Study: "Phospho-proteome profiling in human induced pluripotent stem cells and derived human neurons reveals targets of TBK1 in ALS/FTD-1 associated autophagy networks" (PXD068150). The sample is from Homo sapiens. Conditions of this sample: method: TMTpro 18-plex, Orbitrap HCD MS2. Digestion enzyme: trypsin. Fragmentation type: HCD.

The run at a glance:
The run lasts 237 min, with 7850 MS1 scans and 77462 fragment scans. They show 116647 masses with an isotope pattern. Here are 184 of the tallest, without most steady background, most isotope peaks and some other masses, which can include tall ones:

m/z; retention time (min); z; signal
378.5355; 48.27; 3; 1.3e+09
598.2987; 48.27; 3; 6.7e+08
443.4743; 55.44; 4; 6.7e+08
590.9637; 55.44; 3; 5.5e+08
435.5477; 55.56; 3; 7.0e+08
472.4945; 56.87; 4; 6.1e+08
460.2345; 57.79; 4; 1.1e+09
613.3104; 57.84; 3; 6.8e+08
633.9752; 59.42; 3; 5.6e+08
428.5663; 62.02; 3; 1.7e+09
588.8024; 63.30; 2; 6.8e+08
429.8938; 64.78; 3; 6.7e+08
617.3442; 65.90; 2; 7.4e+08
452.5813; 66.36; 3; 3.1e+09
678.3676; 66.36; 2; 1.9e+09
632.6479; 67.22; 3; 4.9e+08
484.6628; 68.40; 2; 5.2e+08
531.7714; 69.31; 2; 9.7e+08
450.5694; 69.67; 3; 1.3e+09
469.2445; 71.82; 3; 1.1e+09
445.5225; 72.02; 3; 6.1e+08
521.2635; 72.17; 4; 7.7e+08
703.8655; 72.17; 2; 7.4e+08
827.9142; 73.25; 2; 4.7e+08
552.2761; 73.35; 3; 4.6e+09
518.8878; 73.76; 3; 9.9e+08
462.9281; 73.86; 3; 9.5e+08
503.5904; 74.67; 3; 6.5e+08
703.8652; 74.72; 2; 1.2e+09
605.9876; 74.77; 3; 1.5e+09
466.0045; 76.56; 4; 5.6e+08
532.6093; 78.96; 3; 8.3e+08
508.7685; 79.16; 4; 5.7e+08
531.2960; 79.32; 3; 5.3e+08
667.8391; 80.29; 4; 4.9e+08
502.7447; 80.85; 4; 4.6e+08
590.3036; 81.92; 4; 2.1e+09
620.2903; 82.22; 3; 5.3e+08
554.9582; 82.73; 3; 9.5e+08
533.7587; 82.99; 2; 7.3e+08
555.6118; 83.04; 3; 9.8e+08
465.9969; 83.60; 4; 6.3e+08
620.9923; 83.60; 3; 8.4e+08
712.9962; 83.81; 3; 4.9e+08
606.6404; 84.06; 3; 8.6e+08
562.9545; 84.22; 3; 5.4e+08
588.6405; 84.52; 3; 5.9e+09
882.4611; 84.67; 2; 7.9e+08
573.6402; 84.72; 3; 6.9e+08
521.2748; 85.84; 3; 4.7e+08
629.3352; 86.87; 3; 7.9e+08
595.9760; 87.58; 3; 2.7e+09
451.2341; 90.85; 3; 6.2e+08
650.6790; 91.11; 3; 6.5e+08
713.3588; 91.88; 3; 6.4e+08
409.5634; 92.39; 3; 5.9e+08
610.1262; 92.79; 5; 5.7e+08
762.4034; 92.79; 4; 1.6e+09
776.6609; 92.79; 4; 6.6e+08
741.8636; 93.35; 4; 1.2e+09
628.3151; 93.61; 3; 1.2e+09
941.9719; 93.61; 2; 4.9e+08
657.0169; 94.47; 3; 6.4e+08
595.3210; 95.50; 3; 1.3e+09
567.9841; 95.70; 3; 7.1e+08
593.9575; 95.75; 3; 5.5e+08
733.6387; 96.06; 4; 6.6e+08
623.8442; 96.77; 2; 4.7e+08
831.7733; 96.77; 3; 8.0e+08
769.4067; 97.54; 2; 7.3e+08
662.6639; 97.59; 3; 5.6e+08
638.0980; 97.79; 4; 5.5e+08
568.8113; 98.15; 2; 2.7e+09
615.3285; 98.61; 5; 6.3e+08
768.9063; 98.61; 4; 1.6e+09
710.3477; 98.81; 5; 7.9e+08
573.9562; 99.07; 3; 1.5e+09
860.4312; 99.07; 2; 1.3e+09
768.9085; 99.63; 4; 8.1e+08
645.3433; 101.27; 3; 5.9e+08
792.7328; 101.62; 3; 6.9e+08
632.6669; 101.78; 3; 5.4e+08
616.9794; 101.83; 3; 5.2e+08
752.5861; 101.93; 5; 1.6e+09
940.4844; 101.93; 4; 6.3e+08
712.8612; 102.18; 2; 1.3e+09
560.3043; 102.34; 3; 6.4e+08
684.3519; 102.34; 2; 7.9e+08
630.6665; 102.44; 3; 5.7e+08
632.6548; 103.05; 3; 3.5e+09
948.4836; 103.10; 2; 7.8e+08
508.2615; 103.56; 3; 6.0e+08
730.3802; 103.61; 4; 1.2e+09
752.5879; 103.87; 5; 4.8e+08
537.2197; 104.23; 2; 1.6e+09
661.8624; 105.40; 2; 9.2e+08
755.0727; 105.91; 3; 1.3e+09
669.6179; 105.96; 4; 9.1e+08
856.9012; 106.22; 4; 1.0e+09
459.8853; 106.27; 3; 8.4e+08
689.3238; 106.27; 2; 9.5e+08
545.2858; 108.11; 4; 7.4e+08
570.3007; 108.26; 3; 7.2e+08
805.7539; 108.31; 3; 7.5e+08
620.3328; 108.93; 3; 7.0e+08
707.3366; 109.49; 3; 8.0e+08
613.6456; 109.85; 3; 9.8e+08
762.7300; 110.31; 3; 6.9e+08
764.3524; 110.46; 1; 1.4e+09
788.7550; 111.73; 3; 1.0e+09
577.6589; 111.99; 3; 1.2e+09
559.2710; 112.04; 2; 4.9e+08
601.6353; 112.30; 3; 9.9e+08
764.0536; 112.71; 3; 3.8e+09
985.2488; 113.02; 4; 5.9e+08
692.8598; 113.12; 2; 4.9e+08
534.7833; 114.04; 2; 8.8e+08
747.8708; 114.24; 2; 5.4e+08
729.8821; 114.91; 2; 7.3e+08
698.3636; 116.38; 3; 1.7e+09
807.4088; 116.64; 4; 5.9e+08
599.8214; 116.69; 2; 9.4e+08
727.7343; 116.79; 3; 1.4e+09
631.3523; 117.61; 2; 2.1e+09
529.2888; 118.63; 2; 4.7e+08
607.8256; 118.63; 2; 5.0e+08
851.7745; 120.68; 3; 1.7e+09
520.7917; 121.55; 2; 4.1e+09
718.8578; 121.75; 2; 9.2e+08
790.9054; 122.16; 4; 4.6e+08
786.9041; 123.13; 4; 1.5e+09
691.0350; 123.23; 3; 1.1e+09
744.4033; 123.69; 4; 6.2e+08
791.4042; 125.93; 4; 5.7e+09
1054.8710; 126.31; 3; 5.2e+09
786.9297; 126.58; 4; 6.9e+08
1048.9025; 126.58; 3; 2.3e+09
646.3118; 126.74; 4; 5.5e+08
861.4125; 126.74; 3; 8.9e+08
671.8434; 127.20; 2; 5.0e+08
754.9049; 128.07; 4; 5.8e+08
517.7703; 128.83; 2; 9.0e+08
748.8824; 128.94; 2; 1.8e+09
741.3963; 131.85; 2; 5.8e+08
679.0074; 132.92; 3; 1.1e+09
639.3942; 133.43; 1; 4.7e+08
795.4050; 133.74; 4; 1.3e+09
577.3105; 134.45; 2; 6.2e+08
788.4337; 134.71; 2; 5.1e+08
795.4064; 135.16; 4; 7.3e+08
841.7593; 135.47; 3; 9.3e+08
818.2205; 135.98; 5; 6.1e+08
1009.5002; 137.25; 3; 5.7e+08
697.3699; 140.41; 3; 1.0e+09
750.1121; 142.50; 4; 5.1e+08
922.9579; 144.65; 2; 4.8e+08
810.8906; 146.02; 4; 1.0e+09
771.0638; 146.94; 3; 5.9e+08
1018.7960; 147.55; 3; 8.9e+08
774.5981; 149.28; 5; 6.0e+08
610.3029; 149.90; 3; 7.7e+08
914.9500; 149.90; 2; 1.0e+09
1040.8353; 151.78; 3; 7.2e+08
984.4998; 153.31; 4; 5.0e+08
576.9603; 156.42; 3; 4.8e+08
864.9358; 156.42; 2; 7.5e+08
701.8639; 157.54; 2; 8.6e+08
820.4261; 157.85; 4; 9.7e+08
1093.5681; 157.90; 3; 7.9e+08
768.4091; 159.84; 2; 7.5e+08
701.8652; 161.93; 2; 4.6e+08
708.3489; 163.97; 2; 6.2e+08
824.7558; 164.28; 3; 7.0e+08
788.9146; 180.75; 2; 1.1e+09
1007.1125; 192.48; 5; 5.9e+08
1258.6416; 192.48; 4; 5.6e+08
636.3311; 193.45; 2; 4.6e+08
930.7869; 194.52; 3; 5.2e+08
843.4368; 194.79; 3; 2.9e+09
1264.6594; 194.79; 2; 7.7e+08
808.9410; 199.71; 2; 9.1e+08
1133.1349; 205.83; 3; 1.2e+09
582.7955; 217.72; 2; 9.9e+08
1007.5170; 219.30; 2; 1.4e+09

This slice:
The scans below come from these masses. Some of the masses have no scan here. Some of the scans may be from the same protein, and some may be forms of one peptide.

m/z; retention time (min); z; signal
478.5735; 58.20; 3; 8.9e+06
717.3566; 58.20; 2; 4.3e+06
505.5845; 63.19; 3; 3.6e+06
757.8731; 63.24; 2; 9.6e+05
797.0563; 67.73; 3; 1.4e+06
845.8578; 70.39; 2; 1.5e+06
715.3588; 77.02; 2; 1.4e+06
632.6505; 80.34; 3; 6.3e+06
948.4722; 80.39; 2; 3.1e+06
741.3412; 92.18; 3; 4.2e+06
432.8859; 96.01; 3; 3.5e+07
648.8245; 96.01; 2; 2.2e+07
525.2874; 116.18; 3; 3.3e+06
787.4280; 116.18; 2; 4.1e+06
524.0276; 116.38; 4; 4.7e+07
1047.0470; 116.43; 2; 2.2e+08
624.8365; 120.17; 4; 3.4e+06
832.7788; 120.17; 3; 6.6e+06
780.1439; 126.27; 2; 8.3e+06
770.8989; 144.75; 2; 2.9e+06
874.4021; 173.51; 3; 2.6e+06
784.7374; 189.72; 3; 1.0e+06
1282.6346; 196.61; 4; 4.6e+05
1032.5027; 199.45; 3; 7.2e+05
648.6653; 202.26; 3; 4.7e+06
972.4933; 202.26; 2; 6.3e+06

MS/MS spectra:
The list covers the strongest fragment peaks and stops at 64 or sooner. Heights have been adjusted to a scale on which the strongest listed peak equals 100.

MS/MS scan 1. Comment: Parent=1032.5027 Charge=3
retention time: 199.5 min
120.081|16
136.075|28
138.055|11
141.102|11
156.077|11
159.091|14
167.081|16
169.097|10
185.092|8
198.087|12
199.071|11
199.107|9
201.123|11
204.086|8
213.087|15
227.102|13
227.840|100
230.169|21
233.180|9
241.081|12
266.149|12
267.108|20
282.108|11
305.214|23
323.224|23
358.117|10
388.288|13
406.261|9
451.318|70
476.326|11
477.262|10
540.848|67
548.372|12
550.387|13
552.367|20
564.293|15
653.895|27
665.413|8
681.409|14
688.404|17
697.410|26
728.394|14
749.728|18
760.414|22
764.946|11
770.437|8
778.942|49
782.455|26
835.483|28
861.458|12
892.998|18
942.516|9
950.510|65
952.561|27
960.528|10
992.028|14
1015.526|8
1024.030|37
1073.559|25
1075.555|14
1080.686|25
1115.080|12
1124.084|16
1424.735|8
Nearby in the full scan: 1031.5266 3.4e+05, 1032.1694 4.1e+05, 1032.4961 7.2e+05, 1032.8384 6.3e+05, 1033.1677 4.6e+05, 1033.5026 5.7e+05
Assignments:
ion	m/z
b_1 +[TMTpro]-T	406.261
b_3++ +K[TMTpro]L	476.326
b_4 +E	1080.686
b_4++	540.848
b_6++ +PE	653.895
b_7++ +S	697.410
b_8++ +Y	778.942
b_9++ +L	835.483
b_10++ +D	892.998
b_11++ +D	950.510
b_12++ +M[Oxidation]	1024.030
b_13++ +V	1073.559
b_14++ +T	1124.084
b_7-H2O++	688.404
b_14-H2O++	1115.080
immonium Y	136.075
cleaved tag	305.214
Peptide: [TMTpro]-TK[TMTpro]LEPESYLDDM[Oxidation]VTC[Carbamidomethyl]SQIVY[Phospho]
Posterior probability: 95%
Lower-ranked matches: -

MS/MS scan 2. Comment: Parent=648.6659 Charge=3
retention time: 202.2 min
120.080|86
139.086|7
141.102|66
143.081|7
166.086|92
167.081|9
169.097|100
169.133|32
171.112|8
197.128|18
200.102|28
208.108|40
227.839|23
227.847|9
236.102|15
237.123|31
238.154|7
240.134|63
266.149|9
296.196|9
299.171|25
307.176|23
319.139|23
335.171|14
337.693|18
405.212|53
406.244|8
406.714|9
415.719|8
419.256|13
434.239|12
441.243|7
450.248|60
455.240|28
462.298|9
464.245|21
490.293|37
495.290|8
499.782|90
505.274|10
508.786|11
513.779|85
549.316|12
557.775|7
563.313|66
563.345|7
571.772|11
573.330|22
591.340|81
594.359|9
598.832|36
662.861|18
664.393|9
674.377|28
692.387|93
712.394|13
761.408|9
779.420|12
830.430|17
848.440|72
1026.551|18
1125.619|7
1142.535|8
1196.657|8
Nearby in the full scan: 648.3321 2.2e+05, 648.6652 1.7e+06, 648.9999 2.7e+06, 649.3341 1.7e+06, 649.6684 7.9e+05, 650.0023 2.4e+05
Assignments:
ion	m/z
y_1 +F	166.086
y_2 +A	237.123
y_4 +PA	405.212
b_2 +[TMTpro]-GG	419.256
b_3 +A	490.293
b_4 +T	591.340
b_5 +T	692.387
b_6 +S	779.420
b_9 +S[Phospho]PV	1142.535
b_4-H2O	573.330
b_5-H2O	674.377
b_6-H2O	761.408
b_7-H3PO4	848.440
a_3	462.298
a_4	563.345
a_5	664.393
int. PAA	240.134
int. PVV	296.196
int. VAQ	299.171
int. PVVAQ	495.290
int. PVVAQV	594.359
immonium F	120.080
Peptide: [TMTpro]-GGATTSS[Phospho]PVVAQVPAAF
Posterior probability: 98%
Lower-ranked matches: -

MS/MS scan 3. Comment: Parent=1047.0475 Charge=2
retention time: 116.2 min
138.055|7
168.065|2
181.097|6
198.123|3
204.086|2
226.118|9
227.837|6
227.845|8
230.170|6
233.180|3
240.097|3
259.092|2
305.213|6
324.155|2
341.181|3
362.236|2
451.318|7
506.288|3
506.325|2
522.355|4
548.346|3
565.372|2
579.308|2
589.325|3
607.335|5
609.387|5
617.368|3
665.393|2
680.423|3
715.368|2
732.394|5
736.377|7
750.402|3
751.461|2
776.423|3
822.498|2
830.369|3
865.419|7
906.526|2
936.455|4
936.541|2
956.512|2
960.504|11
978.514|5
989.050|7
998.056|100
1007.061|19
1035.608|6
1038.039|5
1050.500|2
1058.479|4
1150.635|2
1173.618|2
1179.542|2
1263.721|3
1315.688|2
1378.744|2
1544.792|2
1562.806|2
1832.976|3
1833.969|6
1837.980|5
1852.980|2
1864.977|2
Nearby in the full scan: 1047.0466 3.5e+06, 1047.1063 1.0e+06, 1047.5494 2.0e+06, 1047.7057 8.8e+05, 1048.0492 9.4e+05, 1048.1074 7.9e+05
Assignments:
ion	m/z
y_1 +K[TMTpro]	451.318
y_2 +A	522.355
y_3 +S	609.387
y_4 +A	680.423
y_5 +A	751.461
y_6 +A	822.498
y_7 +N	936.541
y_8 +V	1035.608
y_9 +D	1150.635
y_10 +I	1263.721
y_11 +D	1378.744
b_2 +[TMTpro]-SR	548.346
b_4 +S[Phospho]D	830.369
b_6 +ID	1058.479
b_3-H3PO4	617.368
b_4-H3PO4	732.394
b_6-H3PO4	960.504
b_8-H3PO4	1173.618
b_10-H3PO4	1315.688
b_13-H3PO4	1544.792
precursor-H3PO4++	998.056
precursor-H2O++	1038.039
cleaved tag	305.213
Peptide: [TMTpro]-SRS[Phospho]DIDVNAAASAK[TMTpro]
Posterior probability: 95%
Lower-ranked matches: [TMTpro]-S[Phospho]RSDIDVNAAASAK[TMTpro] (5%)

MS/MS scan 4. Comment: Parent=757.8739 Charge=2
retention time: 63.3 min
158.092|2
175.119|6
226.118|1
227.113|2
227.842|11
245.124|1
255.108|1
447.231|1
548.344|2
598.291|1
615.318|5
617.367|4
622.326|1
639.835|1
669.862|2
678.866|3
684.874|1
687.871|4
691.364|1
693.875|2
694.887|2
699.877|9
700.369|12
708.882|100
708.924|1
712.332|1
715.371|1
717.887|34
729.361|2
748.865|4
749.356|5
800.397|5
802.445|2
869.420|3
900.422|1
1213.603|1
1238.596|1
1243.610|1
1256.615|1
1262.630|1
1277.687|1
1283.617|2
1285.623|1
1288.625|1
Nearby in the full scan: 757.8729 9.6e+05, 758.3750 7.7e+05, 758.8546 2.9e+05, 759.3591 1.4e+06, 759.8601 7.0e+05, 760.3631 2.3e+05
Assignments:
ion	m/z
y_1 +R	175.119
y_5	447.231
y_7 +PA	615.318
y_8 +N	729.361
y_9 +A	800.397
b_2 +[TMTpro]-SR	548.344
b_5 +S[Phospho]AN	900.422
y_1-NH3	158.092
y_2-NH3	245.124
y_7-NH3	598.291
y_8-NH3	712.332
y_10-H3PO4	869.420
b_3-H3PO4	617.367
b_5-H3PO4	802.445
precursor-H3PO4++	708.882
precursor-H2O++	748.865
precursor-NH3++	749.356
int. PAG	226.118
Peptide: [TMTpro]-SRS[Phospho]ANPAGAGSR
Posterior probability: 98%
Lower-ranked matches: -

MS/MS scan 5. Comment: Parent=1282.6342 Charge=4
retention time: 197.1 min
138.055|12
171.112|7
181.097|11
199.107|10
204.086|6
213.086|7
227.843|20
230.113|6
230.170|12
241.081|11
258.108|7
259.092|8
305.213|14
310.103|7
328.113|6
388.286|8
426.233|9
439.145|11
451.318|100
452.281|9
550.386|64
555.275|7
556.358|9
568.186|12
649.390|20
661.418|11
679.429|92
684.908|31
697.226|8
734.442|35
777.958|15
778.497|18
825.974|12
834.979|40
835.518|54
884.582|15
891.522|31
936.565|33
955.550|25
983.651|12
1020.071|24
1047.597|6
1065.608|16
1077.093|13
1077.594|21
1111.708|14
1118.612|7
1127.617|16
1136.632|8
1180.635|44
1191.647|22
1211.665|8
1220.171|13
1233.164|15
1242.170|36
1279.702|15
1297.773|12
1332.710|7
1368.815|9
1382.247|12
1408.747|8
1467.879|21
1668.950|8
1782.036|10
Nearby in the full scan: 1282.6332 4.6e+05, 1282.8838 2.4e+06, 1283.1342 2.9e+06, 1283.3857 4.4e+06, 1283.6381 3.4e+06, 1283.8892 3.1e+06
Assignments: none made
Peptide: unidentified

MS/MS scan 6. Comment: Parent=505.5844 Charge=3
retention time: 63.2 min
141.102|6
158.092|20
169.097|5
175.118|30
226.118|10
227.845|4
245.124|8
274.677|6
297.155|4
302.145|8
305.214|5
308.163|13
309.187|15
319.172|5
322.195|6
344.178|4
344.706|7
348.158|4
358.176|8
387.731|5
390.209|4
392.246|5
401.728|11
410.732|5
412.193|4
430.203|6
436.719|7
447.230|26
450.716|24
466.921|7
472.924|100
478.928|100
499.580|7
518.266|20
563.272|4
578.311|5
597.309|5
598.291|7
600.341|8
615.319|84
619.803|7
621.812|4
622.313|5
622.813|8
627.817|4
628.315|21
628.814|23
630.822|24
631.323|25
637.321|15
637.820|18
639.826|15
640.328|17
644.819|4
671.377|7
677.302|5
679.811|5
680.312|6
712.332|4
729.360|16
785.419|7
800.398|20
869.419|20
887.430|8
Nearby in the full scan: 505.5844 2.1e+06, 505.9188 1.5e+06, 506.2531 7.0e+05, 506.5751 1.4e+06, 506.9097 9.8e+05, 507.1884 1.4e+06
Same neutral mass as scan 4, in a different charge state and at about the same time. The peaks in common include that scan's y_1, y_5, y_7, y_8 and y_9.
Assignments:
ion	m/z
y_1 +R	175.118
y_3 +GS	319.172
y_4 +A	390.209
y_5 +G	447.230
y_6 +A	518.266
y_7 +P	615.319
y_7++	308.163
y_8 +N	729.360
y_9 +A	800.398
b_1 +[TMTpro]-S	392.246
b_2++ +R	274.677
b_3++ +S[Phospho]	358.176
b_5++ +AN	450.716
b_8++ +PAG	563.272
y_1-NH3	158.092
y_2-NH3	245.124
y_3-NH3	302.145
y_5-NH3	430.203
y_7-H2O	597.309
y_7-NH3	598.291
y_8-NH3	712.332
y_10-H3PO4	869.419
b_3-H3PO4++	309.187
b_4-H3PO4++	344.706
b_5-H3PO4++	401.728
b_10-H3PO4++	578.311
precursor-H3PO4+++	472.924
precursor-H2O+++	499.580
int. PA-CO	141.102
int. PA	169.097
int. PAG	226.118
int. PAGA	297.155
cleaved tag	305.214
Peptide: [TMTpro]-SRS[Phospho]ANPAGAGSR
Posterior probability: 95%
Lower-ranked matches: [TMTpro]-S[Phospho]RSANPAGAGSR (5%)

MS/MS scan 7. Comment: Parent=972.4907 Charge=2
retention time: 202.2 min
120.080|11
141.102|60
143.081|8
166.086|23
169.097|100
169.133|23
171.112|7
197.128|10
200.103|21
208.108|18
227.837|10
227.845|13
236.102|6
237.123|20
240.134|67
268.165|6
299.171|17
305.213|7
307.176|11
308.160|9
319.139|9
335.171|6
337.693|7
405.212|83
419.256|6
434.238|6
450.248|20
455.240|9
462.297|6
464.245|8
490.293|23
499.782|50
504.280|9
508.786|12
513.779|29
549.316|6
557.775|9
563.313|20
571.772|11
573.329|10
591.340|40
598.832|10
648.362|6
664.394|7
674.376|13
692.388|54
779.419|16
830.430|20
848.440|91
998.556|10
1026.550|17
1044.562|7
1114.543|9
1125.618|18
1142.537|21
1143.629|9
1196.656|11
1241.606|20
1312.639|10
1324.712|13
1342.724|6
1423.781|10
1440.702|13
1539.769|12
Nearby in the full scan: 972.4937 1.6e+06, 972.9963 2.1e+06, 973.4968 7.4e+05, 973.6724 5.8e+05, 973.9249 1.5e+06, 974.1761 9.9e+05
The same neutral mass as scan 2, at another charge and at about the same time. Shared peaks include that scan's b_3, b_4, b_5, b_6, b_9, y_1, y_2 and y_4.
Assignments:
ion	m/z
y_1 +F	166.086
y_2 +A	237.123
y_3 +A	308.160
y_4 +P	405.212
y_5 +V	504.280
y_10	998.556
b_2 +[TMTpro]-GG	419.256
b_3 +A	490.293
b_4 +T	591.340
b_5 +T	692.388
b_6 +S	779.419
b_9 +S[Phospho]PV	1142.537
b_10 +V	1241.606
b_11 +A	1312.639
b_12 +Q	1440.702
b_13 +V	1539.769
b_4-H2O	573.329
b_5-H2O	674.376
b_7-H3PO4	848.440
b_9-H3PO4	1044.562
b_10-H3PO4	1143.629
b_12-H3PO4	1342.724
a_3	462.297
a_5	664.394
a_9	1114.543
int. PA-CO	141.102
int. AA	143.081
int. PA	169.097
int. PV-CO	169.133
int. VA	171.112
int. PV	197.128
int. AQ	200.103
int. PAA	240.134
int. VPA	268.165
int. VAQ	299.171
immonium F	120.080
cleaved tag	305.213
Peptide: [TMTpro]-GGATTSS[Phospho]PVVAQVPAAF
Posterior probability: 98%
Lower-ranked matches: -

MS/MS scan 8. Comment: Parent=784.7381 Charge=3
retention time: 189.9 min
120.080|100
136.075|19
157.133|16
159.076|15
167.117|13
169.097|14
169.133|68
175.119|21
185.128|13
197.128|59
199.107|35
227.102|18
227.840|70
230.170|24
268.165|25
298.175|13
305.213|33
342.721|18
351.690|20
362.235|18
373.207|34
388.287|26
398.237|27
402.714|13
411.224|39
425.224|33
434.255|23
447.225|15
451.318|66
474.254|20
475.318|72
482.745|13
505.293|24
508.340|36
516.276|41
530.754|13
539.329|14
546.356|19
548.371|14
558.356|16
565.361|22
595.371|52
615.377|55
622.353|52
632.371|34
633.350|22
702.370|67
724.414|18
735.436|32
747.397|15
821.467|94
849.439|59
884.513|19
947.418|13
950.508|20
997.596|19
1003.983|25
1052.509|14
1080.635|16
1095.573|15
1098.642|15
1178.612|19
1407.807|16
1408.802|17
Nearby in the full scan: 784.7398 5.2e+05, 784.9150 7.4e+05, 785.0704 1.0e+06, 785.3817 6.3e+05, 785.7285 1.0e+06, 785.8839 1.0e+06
Assignments:
ion	m/z
y_1 +K[TMTpro]	451.318
y_2 +G	508.340
y_3 +S	595.371
y_4 +E	724.414
y_5 +P	821.467
y_6 +E	950.508
b_1 +[TMTpro]-E	434.255
b_2 +A	505.293
b_3 +Q	633.350
b_5 +S[Phospho]F	947.418
b_4-H3PO4	702.370
b_5-H3PO4	849.439
int. AIEP	411.224
immonium F	120.080
cleaved tag	305.213
Peptide: [TMTpro]-EAQS[Phospho]FISAAIEPESGK[TMTpro]
Posterior probability: 99%
Lower-ranked matches: -

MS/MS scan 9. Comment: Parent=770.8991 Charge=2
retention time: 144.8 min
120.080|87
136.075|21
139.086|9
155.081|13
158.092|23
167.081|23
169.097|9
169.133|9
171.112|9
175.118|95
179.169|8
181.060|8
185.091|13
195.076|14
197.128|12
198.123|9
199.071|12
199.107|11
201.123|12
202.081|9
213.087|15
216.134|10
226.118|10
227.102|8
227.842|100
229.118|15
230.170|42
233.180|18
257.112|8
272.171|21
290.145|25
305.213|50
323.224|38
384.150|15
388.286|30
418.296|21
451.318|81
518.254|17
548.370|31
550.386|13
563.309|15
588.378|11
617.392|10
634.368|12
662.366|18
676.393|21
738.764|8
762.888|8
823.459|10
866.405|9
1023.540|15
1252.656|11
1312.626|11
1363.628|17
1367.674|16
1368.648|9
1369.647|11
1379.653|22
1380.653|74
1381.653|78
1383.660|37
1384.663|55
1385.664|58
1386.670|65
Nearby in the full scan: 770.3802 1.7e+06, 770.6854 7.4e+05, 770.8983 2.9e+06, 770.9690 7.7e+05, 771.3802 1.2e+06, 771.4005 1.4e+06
Assignments:
ion	m/z
y_1 +R	175.118
y_2 +D	290.145
y_4 +VE	518.254
b_3 +[TMTpro]-GNS	563.309
b_4 +L	676.393
b_5 +F	823.459
b_7 +AE	1023.540
y_1-NH3	158.092
immonium F	120.080
cleaved tag	305.213
Peptide: [TMTpro]-GNSLFAEVEDR
Posterior probability: 99%
Lower-ranked matches: -

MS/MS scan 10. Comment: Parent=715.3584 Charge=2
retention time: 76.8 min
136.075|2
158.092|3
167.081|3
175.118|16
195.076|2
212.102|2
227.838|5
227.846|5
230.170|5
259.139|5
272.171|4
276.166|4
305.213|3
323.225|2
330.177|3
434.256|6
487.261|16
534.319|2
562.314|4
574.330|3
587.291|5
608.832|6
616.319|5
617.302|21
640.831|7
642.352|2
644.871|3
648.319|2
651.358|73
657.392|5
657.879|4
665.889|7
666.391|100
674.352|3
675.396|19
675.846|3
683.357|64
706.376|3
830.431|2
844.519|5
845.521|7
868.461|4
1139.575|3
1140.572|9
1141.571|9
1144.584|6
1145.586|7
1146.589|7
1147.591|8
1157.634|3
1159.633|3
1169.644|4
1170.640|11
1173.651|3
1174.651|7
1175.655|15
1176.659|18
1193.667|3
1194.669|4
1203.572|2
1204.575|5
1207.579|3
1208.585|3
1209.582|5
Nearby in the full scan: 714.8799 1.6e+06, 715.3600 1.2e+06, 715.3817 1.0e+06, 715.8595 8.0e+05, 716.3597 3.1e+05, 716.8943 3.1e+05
Assignments:
ion	m/z
y_1 +R	175.118
y_2 +T	276.166
b_1 +[TMTpro]-E	434.256
b_2 +Q	562.314
y_1-NH3	158.092
y_2-NH3	259.139
b_5-CH4SO	830.431
a_2	534.319
precursor-CH4SO++	683.357
cleaved tag	305.213
Peptide: [TMTpro]-EQM[Oxidation]GQM[Oxidation]LTR
Posterior probability: 45%
Lower-ranked matches: anything else (55%)

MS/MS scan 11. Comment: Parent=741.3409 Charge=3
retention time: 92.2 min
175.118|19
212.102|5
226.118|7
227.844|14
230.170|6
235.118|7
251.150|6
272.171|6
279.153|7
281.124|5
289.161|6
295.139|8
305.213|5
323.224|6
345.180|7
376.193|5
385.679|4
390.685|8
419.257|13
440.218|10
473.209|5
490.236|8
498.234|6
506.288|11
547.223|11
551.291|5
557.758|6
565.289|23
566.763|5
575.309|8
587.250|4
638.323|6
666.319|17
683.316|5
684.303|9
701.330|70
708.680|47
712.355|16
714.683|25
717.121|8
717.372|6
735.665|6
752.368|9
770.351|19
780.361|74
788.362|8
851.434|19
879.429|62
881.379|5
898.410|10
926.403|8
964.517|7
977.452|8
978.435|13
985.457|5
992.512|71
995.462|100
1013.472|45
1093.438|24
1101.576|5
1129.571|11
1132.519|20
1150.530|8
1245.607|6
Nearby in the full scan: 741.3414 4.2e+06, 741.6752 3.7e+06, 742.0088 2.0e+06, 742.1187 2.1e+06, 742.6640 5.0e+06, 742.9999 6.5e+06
Assignments:
ion	m/z
y_1 +R	175.118
y_2 +N	289.161
y_3 +S	376.193
y_4 +N	490.236
y_6 +PN	701.330
y_9 +PQS[Phospho]	1093.438
y_9++	547.223
b_1 +[TMTpro]-N	419.257
b_2 +S	506.288
b_3 +C[Carbamidomethyl]	666.319
b_4 +N	780.361
b_5 +V	879.429
b_6 +L	992.512
b_7 +H	1129.571
b_7++	565.289
y_4-NH3	473.209
y_5-NH3	587.250
y_6-H2O	683.316
y_6-NH3	684.303
y_7-H3PO4	770.351
y_7-H3PO4++	385.679
y_8-H3PO4	898.410
y_9-H3PO4	995.462
y_9-H3PO4++	498.234
y_10-H3PO4	1132.519
y_10-H3PO4++	566.763
y_11-H3PO4	1245.607
b_10-H3PO4++	712.355
a_3	638.323
a_4	752.368
a_5	851.434
a_6	964.517
a_7	1101.576
precursor-H3PO4+++	708.680
precursor-NH3+++	735.665
int. PN	212.102
int. PQ	226.118
int. HP	235.118
int. LH	251.150
cleaved tag	305.213
Peptide: [TMTpro]-NSC[Carbamidomethyl]NVLHPQS[Phospho]PNNSNR
Posterior probability: 99%
Lower-ranked matches: -

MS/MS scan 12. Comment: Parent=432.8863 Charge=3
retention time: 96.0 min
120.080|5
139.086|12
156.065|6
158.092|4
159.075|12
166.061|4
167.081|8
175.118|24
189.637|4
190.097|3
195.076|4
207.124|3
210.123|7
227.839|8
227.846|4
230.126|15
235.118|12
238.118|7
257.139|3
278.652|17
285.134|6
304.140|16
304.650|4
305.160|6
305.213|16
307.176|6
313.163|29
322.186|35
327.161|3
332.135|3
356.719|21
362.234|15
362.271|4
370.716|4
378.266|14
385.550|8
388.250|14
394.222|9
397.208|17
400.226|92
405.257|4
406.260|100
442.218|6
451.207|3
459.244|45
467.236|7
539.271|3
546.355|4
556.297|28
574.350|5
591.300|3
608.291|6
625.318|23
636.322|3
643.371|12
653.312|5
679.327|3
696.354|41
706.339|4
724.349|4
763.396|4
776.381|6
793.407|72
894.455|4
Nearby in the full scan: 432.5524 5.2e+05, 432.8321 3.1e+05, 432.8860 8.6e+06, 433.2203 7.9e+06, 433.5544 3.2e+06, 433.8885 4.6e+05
Assignments:
ion	m/z
y_1 +R	175.118
y_2 +F	322.186
y_3 +H	459.244
y_3++	230.126
y_4 +P	556.297
y_4++	278.652
b_1 +[TMTpro]-T	406.260
b_3 +PA	574.350
y_1-NH3	158.092
y_2-NH3	305.160
y_3-NH3	442.218
y_4-NH3	539.271
y_5-H3PO4	625.318
y_5-H3PO4++	313.163
y_6-H3PO4	696.354
y_7-H3PO4	793.407
y_7-H3PO4++	397.208
b_4-H3PO4	643.371
a_1	378.266
a_3	546.355
precursor-H3PO4+++	400.226
int. PH-CO	207.124
int. PH	235.118
int. HF-CO	257.139
int. HF	285.134
immonium F	120.080
cleaved tag	305.213
Peptide: [TMTpro]-TPAS[Phospho]PHFR
Posterior probability: 99%
Lower-ranked matches: -

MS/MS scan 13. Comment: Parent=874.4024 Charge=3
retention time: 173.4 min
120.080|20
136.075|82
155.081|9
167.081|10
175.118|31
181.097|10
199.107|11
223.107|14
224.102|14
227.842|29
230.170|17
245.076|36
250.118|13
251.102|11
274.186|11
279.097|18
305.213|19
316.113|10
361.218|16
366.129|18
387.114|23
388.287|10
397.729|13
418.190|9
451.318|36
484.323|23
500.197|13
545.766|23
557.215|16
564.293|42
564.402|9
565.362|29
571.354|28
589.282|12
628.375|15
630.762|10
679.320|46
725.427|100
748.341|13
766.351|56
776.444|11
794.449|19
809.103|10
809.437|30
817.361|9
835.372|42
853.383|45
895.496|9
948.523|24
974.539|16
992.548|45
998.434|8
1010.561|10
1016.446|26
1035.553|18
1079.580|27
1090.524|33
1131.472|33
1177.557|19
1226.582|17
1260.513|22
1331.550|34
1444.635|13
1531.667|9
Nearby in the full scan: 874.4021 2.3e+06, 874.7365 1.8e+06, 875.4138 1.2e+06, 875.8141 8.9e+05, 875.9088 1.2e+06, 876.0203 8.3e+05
Assignments:
ion	m/z
y_1 +R	175.118
y_2 +V	274.186
y_3 +S	361.218
y_5 +PL	571.354
y_6 +G	628.375
y_7 +P	725.427
y_10 +PTS[Phospho]	1090.524
y_10++	545.766
y_11 +S	1177.557
y_11++	589.282
b_3 +[TMTpro]-GSD	564.293
b_4 +N[Deamidated]	679.320
b_5 +S	766.351
b_6 +S	853.383
b_7 +Y	1016.446
b_8 +D	1131.472
b_9 +E	1260.513
b_10 +A	1331.550
b_11 +L	1444.635
b_12 +S	1531.667
y_8-H3PO4	794.449
y_8-H3PO4++	397.729
y_9-H3PO4	895.496
y_10-H3PO4	992.548
y_11-H3PO4	1079.580
b_5-H2O	748.341
b_6-H2O	835.372
b_7-H2O	998.434
int. PG	155.081
int. PT-H2O	181.097
int. PT	199.107
int. SY-CO	223.107
int. DE	245.076
int. SY	251.102
int. YD	279.097
int. DEA	316.113
int. SYD	366.129
immonium Y	136.075
cleaved tag	305.213
Peptide: [TMTpro]-GSDN[Deamidated]SSYDEALSPTS[Phospho]PGPLSVR
Posterior probability: 90%
Lower-ranked matches: -

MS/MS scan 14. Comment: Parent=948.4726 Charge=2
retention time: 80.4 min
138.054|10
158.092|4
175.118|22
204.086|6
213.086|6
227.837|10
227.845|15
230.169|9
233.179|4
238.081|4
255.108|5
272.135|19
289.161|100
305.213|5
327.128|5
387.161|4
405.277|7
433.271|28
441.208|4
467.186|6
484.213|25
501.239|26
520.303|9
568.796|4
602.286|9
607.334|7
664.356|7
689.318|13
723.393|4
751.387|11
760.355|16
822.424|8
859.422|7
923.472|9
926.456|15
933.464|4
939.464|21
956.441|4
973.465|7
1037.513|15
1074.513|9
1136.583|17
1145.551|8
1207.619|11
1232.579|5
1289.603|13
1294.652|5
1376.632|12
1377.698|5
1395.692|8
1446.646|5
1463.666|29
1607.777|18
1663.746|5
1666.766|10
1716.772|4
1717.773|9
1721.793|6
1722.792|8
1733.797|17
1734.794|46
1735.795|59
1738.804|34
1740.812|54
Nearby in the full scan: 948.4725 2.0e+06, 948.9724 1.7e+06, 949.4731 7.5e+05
Assignments:
ion	m/z
y_1 +R	175.118
y_2 +N	289.161
y_4 +PD	501.239
y_5 +T	602.286
y_6 +S	689.318
y_7 +A	760.355
y_8 +V	859.422
y_9 +N	973.465
y_10 +T	1074.513
y_11 +A	1145.551
y_12 +S	1232.579
y_13 +G	1289.603
y_14 +S	1376.632
y_15 +S	1463.666
b_1 +[TMTpro]-Q	433.271
b_2 +S	520.303
b_3 +S	607.334
b_4 +G	664.356
b_5 +S	751.387
b_6 +A	822.424
b_7 +T	923.472
b_8 +N	1037.513
b_9 +V	1136.583
b_10 +A	1207.619
b_11 +S	1294.652
b_12 +T	1395.692
b_14 +PD	1607.777
y_1-NH3	158.092
y_2-NH3	272.135
y_3-NH3	387.161
y_4-NH3	484.213
y_9-NH3	956.441
y_15-NH3	1446.646
b_12-H2O	1377.698
a_1	405.277
a_5	723.393
precursor-H2O++	939.464
int. PD	213.086
int. PDN	327.128
cleaved tag	305.213
Peptide: [TMTpro]-QSSGSATNVASTPDNR
Posterior probability: 99%
Lower-ranked matches: -

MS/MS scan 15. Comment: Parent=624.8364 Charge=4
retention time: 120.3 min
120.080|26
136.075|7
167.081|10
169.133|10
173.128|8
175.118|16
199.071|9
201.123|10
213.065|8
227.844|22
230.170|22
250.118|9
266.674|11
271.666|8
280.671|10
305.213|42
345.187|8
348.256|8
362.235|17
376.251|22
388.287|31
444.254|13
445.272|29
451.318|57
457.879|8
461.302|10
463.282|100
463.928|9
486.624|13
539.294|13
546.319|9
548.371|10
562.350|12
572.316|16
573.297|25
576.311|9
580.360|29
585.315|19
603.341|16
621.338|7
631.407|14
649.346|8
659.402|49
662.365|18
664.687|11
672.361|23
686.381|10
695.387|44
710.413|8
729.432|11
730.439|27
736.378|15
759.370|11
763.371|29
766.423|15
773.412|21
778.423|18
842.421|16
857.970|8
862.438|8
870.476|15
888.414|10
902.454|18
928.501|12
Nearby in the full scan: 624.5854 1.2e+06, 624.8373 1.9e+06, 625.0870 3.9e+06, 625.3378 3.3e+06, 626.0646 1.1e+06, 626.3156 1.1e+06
Assignments:
ion	m/z
y_1 +K[TMTpro]	451.318
y_2 +E	580.360
y_3 +D	695.387
y_4 +M[Oxidation]	842.421
b_1 +[TMTpro]-A	376.251
b_2 +S	463.282
b_4 +PV	659.402
b_5 +A	730.439
b_9++	778.423
y_2-H2O	562.350
y_10-H3PO4++	870.476
b_2-H2O	445.272
b_7-H3PO4	928.501
b_9-H3PO4++	729.432
a_1	348.256
a_4	631.407
cleaved tag	305.213
Peptide: [TMTpro]-ASPVAES[Phospho]PK[TMTpro]VM[Oxidation]DEK[TMTpro]
Posterior probability: 99%
Lower-ranked matches: -

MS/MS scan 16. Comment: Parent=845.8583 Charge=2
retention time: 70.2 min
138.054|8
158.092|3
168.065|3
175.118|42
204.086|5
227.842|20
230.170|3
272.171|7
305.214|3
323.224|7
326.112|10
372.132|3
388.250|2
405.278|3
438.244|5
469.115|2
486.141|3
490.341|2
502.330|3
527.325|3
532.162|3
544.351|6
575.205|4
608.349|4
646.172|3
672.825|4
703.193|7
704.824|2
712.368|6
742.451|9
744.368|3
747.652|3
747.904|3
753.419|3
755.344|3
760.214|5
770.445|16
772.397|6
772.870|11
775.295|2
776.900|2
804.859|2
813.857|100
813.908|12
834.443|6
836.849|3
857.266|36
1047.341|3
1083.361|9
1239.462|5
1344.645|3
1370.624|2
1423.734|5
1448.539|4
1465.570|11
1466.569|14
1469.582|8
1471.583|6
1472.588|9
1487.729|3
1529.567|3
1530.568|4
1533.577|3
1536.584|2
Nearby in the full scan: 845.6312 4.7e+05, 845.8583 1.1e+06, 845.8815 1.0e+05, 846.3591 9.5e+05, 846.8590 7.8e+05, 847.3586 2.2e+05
Assignments:
ion	m/z
y_1 +R	175.118
y_2 +C[Trioxidation]	326.112
y_3 +C[Carbamidomethyl]	486.141
y_4 +C[Carbamidomethyl]	646.172
y_5 +G	703.193
y_6 +G	760.214
y_7 +P	857.266
y_9 +PE	1083.361
y_10 +R	1239.462
b_2 +[TMTpro]-M[Oxidation]R	608.349
b_4 +PE	834.443
y_1-NH3	158.092
y_3-NH3	469.115
b_2-CH4SO	544.351
b_4-CH4SO	770.445
precursor-CH4SO++	813.857
precursor-H2O++	836.849
int. PGGC[Carbamidomethyl]	372.132
int. PGGC[Carbamidomethyl]C[Carbamidomethyl]	532.162
cleaved tag	305.214
Peptide: [TMTpro]-M[Oxidation]RPEPGGC[Carbamidomethyl]C[Carbamidomethyl]C[Trioxidation]R
Posterior probability: 90%
Lower-ranked matches: -

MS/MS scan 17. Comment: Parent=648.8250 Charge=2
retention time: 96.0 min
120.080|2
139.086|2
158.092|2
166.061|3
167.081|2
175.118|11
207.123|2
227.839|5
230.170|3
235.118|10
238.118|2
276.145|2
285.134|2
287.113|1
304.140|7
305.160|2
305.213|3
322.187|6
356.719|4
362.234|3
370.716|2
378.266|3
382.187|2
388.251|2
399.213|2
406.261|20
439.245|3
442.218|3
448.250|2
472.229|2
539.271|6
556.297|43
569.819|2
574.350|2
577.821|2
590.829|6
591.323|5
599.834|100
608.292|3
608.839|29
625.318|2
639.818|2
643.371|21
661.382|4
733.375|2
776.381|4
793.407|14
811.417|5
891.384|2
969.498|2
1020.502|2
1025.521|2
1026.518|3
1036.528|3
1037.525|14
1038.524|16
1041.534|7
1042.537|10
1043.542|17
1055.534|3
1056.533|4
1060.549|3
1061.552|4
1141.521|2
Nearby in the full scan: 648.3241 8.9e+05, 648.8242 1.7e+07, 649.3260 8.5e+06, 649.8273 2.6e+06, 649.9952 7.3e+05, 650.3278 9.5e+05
Same neutral mass as scan 12, at another charge and at about the same time. Recurring here: that scan's b_1, b_3, y_1, y_2 and y_4.
Assignments:
ion	m/z
y_1 +R	175.118
y_2 +F	322.187
y_4 +PH	556.297
y_7 +PAS[Phospho]	891.384
b_1 +[TMTpro]-T	406.261
b_3 +PA	574.350
y_1-NH3	158.092
y_2-NH3	305.160
y_3-NH3	442.218
y_4-NH3	539.271
y_5-H3PO4	625.318
y_7-H3PO4	793.407
b_4-H3PO4	643.371
b_6-H3PO4++	439.245
a_1	378.266
precursor-H3PO4++	599.834
precursor-H2O++	639.818
int. PH-CO	207.123
int. PH	235.118
int. HF	285.134
int. PHF	382.187
immonium F	120.080
cleaved tag	305.213
Peptide: [TMTpro]-TPAS[Phospho]PHFR
Posterior probability: 99%
Lower-ranked matches: -

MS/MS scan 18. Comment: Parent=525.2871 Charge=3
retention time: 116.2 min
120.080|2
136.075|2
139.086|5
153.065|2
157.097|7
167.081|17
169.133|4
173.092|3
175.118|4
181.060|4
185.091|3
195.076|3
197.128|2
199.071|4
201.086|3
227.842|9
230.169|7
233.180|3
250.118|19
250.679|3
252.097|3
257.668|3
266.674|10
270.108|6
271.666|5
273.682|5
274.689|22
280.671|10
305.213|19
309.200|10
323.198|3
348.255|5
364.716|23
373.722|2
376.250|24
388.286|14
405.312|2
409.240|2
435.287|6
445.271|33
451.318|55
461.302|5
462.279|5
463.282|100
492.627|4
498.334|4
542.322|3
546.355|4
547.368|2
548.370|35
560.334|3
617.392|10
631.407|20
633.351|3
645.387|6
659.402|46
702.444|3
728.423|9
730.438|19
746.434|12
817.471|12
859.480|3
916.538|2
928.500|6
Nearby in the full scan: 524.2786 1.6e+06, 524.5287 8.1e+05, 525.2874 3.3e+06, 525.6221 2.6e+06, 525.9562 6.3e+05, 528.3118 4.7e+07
Relative to scan 15, the neutral mass is about 922.48 Da lighter. The peaks in common include that scan's b_1, b_2, b_4, b_5 and y_1.
Assignments:
ion	m/z
y_1 +K[TMTpro]	451.318
y_2 +P	548.370
y_2++	274.689
b_1 +[TMTpro]-A	376.250
b_2 +S	463.282
b_3 +P	560.334
b_4 +V	659.402
b_5 +A	730.438
b_6 +E	859.480
y_3-H3PO4	617.392
y_3-H3PO4++	309.200
y_4-H3PO4	746.434
y_4-H3PO4++	373.722
y_5-H3PO4	817.471
y_5-H3PO4++	409.240
y_6-H3PO4	916.538
b_2-H2O	445.271
b_3-H2O	542.322
b_7-H3PO4	928.500
a_1	348.255
a_2	435.287
a_4	631.407
a_5	702.444
precursor-H3PO4+++	492.627
int. SP-CO	157.097
int. SP-H2O	167.081
int. PV-CO	169.133
int. AE-CO	173.092
int. SP	185.091
int. PV	197.128
int. AE	201.086
cleaved tag	305.213
Peptide: [TMTpro]-ASPVAES[Phospho]PK[TMTpro]
Posterior probability: 99%
Lower-ranked matches: -

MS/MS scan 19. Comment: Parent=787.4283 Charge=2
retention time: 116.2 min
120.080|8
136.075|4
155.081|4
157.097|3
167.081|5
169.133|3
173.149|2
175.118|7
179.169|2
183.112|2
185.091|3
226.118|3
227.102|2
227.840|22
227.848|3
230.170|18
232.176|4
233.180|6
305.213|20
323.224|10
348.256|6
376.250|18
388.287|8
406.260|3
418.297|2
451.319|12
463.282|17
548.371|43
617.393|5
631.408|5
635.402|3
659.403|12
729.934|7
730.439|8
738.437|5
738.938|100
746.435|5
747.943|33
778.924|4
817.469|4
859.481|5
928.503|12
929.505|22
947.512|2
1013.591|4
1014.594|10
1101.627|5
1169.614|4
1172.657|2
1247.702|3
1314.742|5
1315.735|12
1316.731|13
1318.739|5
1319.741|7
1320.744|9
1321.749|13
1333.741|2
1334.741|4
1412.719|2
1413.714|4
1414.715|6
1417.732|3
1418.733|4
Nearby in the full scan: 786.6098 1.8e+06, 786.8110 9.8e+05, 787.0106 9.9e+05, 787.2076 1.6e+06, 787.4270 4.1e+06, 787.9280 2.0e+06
The same neutral mass as scan 18, at another charge and at about the same time. Recurring here: scan 18's b_1, b_2, b_4, b_5, b_6, y_1 and y_2.
Assignments:
ion	m/z
y_1 +K[TMTpro]	451.319
y_2 +P	548.371
b_1 +[TMTpro]-A	376.250
b_2 +S	463.282
b_4 +PV	659.403
b_5 +A	730.439
b_6 +E	859.481
y_3-H3PO4	617.393
y_4-H3PO4	746.435
y_5-H3PO4	817.469
y_7-H3PO4	1013.591
b_7-H3PO4	928.503
a_1	348.256
a_4	631.408
precursor-H3PO4++	738.437
cleaved tag	305.213
Peptide: [TMTpro]-ASPVAES[Phospho]PK[TMTpro]
Posterior probability: 99%
Lower-ranked matches: -

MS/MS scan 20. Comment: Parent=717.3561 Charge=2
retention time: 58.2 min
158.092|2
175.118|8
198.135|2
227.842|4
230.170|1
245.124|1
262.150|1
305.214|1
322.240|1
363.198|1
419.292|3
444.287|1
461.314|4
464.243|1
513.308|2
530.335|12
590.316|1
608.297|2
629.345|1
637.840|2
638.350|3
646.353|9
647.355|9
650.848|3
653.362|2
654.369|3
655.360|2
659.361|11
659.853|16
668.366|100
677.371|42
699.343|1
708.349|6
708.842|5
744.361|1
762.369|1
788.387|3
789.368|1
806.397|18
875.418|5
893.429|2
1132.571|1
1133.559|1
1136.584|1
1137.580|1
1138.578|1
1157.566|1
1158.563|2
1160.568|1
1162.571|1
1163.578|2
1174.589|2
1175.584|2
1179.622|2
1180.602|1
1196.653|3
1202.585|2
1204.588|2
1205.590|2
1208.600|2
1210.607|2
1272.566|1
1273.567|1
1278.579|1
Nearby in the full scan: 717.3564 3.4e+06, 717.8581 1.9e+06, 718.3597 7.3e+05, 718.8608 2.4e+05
Assignments:
ion	m/z
y_1 +R	175.118
y_2 +S	262.150
y_3 +T	363.198
y_4 +T	464.243
y_6 +GS	608.297
y_8 +PT	806.397
b_1 +[TMTpro]-R	461.314
y_1-NH3	158.092
y_2-NH3	245.124
y_8-H2O	788.387
y_8-NH3	789.368
y_9-H3PO4	875.418
b_2-H3PO4	530.335
precursor-H3PO4++	668.366
precursor-H2O++	708.349
precursor-NH3++	708.842
cleaved tag	305.214
Peptide: [TMTpro]-RS[Phospho]PTGSTTSR
Posterior probability: 99%
Lower-ranked matches: -

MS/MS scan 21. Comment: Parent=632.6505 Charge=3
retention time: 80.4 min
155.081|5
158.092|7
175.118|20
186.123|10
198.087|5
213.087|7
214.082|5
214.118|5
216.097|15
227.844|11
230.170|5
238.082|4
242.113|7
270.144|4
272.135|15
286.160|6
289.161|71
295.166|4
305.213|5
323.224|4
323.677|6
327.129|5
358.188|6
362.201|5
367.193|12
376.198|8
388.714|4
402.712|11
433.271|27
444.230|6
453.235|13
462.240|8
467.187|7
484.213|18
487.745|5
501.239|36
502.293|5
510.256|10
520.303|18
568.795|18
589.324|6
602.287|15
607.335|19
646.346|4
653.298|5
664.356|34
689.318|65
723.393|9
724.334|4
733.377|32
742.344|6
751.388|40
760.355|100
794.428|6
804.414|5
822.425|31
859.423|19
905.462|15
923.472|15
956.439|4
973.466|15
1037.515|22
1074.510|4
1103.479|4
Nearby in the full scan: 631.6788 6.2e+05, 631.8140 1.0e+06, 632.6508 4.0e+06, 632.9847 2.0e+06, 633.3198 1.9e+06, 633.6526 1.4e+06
Same neutral mass as scan 14, in a different charge state and at about the same time. The peaks in common include that scan's y_2, y_4, y_5, y_6, y_7, y_8, y_9 and y_10.
Assignments:
ion	m/z
y_1 +R	175.118
y_2 +N	289.161
y_4 +PD	501.239
y_5 +T	602.287
y_6 +S	689.318
y_7 +A	760.355
y_8 +V	859.423
y_9 +N	973.466
y_10 +T	1074.510
b_1 +[TMTpro]-Q	433.271
b_2 +S	520.303
b_3 +S	607.335
b_4 +G	664.356
b_5 +S	751.388
b_6 +A	822.425
b_7 +T	923.472
b_8 +N	1037.515
y_1-NH3	158.092
y_2-NH3	272.135
y_4-NH3	484.213
y_7-H2O	742.344
y_9-NH3	956.439
b_2-H2O	502.293
b_3-H2O	589.324
b_4-H2O	646.346
b_5-H2O	733.377
b_6-H2O	804.414
b_7-H2O	905.462
a_5	723.393
a_6	794.428
int. NV-CO	186.123
int. TN-H2O	198.087
int. PD	213.087
int. NV	214.118
int. TN	216.097
int. PDN	327.129
cleaved tag	305.213
Peptide: [TMTpro]-QSSGSATNVASTPDNR
Posterior probability: 99%
Lower-ranked matches: -

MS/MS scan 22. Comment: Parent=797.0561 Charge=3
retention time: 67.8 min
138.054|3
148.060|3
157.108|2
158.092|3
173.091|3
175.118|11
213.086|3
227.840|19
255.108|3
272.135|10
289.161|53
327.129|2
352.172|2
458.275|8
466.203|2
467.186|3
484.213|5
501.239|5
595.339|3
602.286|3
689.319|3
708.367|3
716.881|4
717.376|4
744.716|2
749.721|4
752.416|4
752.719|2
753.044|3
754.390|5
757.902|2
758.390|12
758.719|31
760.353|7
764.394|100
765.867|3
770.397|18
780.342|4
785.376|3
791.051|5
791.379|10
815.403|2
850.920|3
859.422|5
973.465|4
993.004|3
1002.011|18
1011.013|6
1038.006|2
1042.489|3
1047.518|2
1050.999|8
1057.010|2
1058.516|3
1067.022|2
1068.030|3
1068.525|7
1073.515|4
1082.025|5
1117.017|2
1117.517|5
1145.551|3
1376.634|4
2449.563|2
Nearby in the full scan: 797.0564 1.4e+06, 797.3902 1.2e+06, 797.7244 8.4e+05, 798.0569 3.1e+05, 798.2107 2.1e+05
Against scan 14, this peptide measures about 493.22 Da heavier. Recurring here: scan 14's y_4, y_5, y_6, y_7, y_8, y_9, y_11 and y_14.
Assignments:
ion	m/z
y_1 +R	175.118
y_2 +N	289.161
y_4 +PD	501.239
y_5 +T	602.286
y_6 +S	689.319
y_7 +A	760.353
y_8 +V	859.422
y_9 +N	973.465
y_11 +AT	1145.551
y_14 +SGS	1376.634
b_11++	765.867
b_12++ +V	815.403
b_13++ +A	850.920
b_17++	1050.999
y_1-H2O	157.108
y_1-NH3	158.092
y_2-NH3	272.135
y_4-NH3	484.213
b_5-H3PO4++	458.275
b_11-H3PO4++	716.881
b_17-H3PO4++	1002.011
b_17-NH3++	1042.489
precursor-H3PO4+++	764.394
precursor-H2O+++	791.051
precursor-NH3+++	791.379
int. AT	173.091
int. PD	213.086
int. PDN	327.129
b_11-H3PO4++ iso1	717.376
Peptide: [TMTpro]-TRRQS[Phospho]SGSATNVASTPDNR
Posterior probability: 65%
Lower-ranked matches: [TMTpro]-T[Phospho]RRQSSGSATNVASTPDNR (35%)

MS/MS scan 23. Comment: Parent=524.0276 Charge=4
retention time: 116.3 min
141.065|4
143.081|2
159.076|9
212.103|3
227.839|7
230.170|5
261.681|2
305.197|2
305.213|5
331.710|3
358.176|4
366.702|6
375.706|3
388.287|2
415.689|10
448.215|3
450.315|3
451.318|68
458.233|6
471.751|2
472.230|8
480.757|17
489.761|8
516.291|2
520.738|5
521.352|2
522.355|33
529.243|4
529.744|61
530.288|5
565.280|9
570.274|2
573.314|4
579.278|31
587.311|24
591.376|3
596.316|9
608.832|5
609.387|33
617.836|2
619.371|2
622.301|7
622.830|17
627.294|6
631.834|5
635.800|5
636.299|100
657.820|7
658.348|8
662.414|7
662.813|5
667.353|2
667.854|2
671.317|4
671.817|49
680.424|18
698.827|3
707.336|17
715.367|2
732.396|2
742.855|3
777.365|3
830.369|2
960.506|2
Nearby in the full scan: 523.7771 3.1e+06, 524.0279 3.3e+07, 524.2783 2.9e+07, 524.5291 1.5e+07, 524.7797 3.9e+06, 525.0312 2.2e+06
The same neutral mass as scan 3, at another charge and at about the same time. A modification may sit on another residue here, which would move the fragments between the two sites. Shared peaks include that scan's b_4, y_1, y_2, y_3 and y_4.
Assignments:
ion	m/z
y_1 +K[TMTpro]	451.318
y_2 +A	522.355
y_2++	261.681
y_3 +S	609.387
y_3++	305.197
y_4 +A	680.424
b_3++ +[TMTpro]-S[Phospho]RS	358.176
b_4 +D	830.369
b_4++	415.689
b_5++ +I	472.230
b_6++ +D	529.744
b_7++ +V	579.278
b_8++ +N	636.299
b_9++ +A	671.817
b_10++ +A	707.336
b_11++ +A	742.855
y_3-H2O	591.376
y_4-H2O	662.414
y_4-H2O++	331.710
b_4-H3PO4	732.396
b_4-H3PO4++	366.702
b_6-H3PO4	960.506
b_6-H3PO4++	480.757
b_6-H2O++	520.738
b_7-H3PO4++	530.288
b_7-H2O++	570.274
b_8-H3PO4++	587.311
b_8-H2O++	627.294
b_9-H3PO4++	622.830
b_9-H2O++	662.813
b_10-H3PO4++	658.348
b_10-NH3++	698.827
b_12-H2O++	777.365
int. AS-H2O	141.065
int. AA	143.081
int. AS	159.076
cleaved tag	305.213
Peptide: [TMTpro]-S[Phospho]RSDIDVNAAASAK[TMTpro]
Posterior probability: 75%
Lower-ranked matches: [TMTpro]-SRS[Phospho]DIDVNAAASAK[TMTpro] (20%)

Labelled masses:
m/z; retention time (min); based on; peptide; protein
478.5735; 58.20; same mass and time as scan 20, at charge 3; [TMTpro]-RS[Phospho]PTGSTTSR; CLASP1
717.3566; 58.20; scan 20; [TMTpro]-RS[Phospho]PTGSTTSR; CLASP1
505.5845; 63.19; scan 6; [TMTpro]-SRS[Phospho]ANPAGAGSR (site uncertain); CLASP1
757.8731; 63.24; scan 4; [TMTpro]-SRS[Phospho]ANPAGAGSR; CLASP1
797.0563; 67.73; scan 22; [TMTpro]-TRRQS[Phospho]SGSATNVASTPDNR (site uncertain); CLASP1
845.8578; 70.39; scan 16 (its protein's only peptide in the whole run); [TMTpro]-M[Oxidation]RPEPGGC[Carbamidomethyl]C[Carbamidomethyl]C[Trioxidation]R; SPTLC2 (rests on one peptide)
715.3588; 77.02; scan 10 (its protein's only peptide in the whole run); [TMTpro]-EQM[Oxidation]GQM[Oxidation]LTR (only a guess); QRICH1, if the peptide is right (rests on one peptide)
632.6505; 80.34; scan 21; [TMTpro]-QSSGSATNVASTPDNR; CLASP1
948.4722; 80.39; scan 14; [TMTpro]-QSSGSATNVASTPDNR; CLASP1
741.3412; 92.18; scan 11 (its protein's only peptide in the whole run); [TMTpro]-NSC[Carbamidomethyl]NVLHPQS[Phospho]PNNSNR; SETX (rests on one peptide)
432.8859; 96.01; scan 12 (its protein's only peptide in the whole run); [TMTpro]-TPAS[Phospho]PHFR; PML (rests on one peptide)
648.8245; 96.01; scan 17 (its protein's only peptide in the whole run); [TMTpro]-TPAS[Phospho]PHFR; PML (rests on one peptide)
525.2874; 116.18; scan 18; [TMTpro]-ASPVAES[Phospho]PK[TMTpro]; PHC1
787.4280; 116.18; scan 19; [TMTpro]-ASPVAES[Phospho]PK[TMTpro]; PHC1
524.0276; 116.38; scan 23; [TMTpro]-S[Phospho]RSDIDVNAAASAK[TMTpro] (site uncertain); CLASP1
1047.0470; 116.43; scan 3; [TMTpro]-SRS[Phospho]DIDVNAAASAK[TMTpro] (site uncertain); CLASP1
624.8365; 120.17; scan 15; [TMTpro]-ASPVAES[Phospho]PK[TMTpro]VM[Oxidation]DEK[TMTpro]; PHC1
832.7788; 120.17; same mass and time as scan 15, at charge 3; [TMTpro]-ASPVAES[Phospho]PK[TMTpro]VM[Oxidation]DEK[TMTpro]; PHC1
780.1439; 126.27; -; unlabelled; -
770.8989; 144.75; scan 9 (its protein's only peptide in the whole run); [TMTpro]-GNSLFAEVEDR; SPDL1 (rests on one peptide)
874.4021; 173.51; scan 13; [TMTpro]-GSDN[Deamidated]SSYDEALSPTS[Phospho]PGPLSVR; PHC1
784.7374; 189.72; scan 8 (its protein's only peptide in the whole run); [TMTpro]-EAQS[Phospho]FISAAIEPESGK[TMTpro]; SREK1 (rests on one peptide)
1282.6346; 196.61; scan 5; unlabelled; -
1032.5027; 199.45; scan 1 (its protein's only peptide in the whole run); [TMTpro]-TK[TMTpro]LEPESYLDDM[Oxidation]VTC[Carbamidomethyl]SQIVY[Phospho]; SETX (rests on one peptide)
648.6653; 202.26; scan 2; [TMTpro]-GGATTSS[Phospho]PVVAQVPAAF; PHC1
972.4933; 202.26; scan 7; [TMTpro]-GGATTSS[Phospho]PVVAQVPAAF; PHC1

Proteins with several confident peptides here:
- Scans 1 and 11: 2 peptides of Probable helicase senataxin (SETX, Q7Z333). These scans cover residues 338-357 and 1654-1669 of its 2677 residues.
- Scans 2, 7, 13, 15, 18 and 19: 4 peptides of Polyhomeotic-like protein 1 (PHC1, P78364). These scans cover residues 607-623, 663-676 and 884-905 of its 1004 residues.
- Scans 3, 4, 6, 14, 20, 21, 22 and 23: 5 peptides of CLIP-associating protein 1 (CLASP1, Q7Z460). These scans cover residues 571-580, 598-611, 642-660 and 674-685 of its 1538 residues.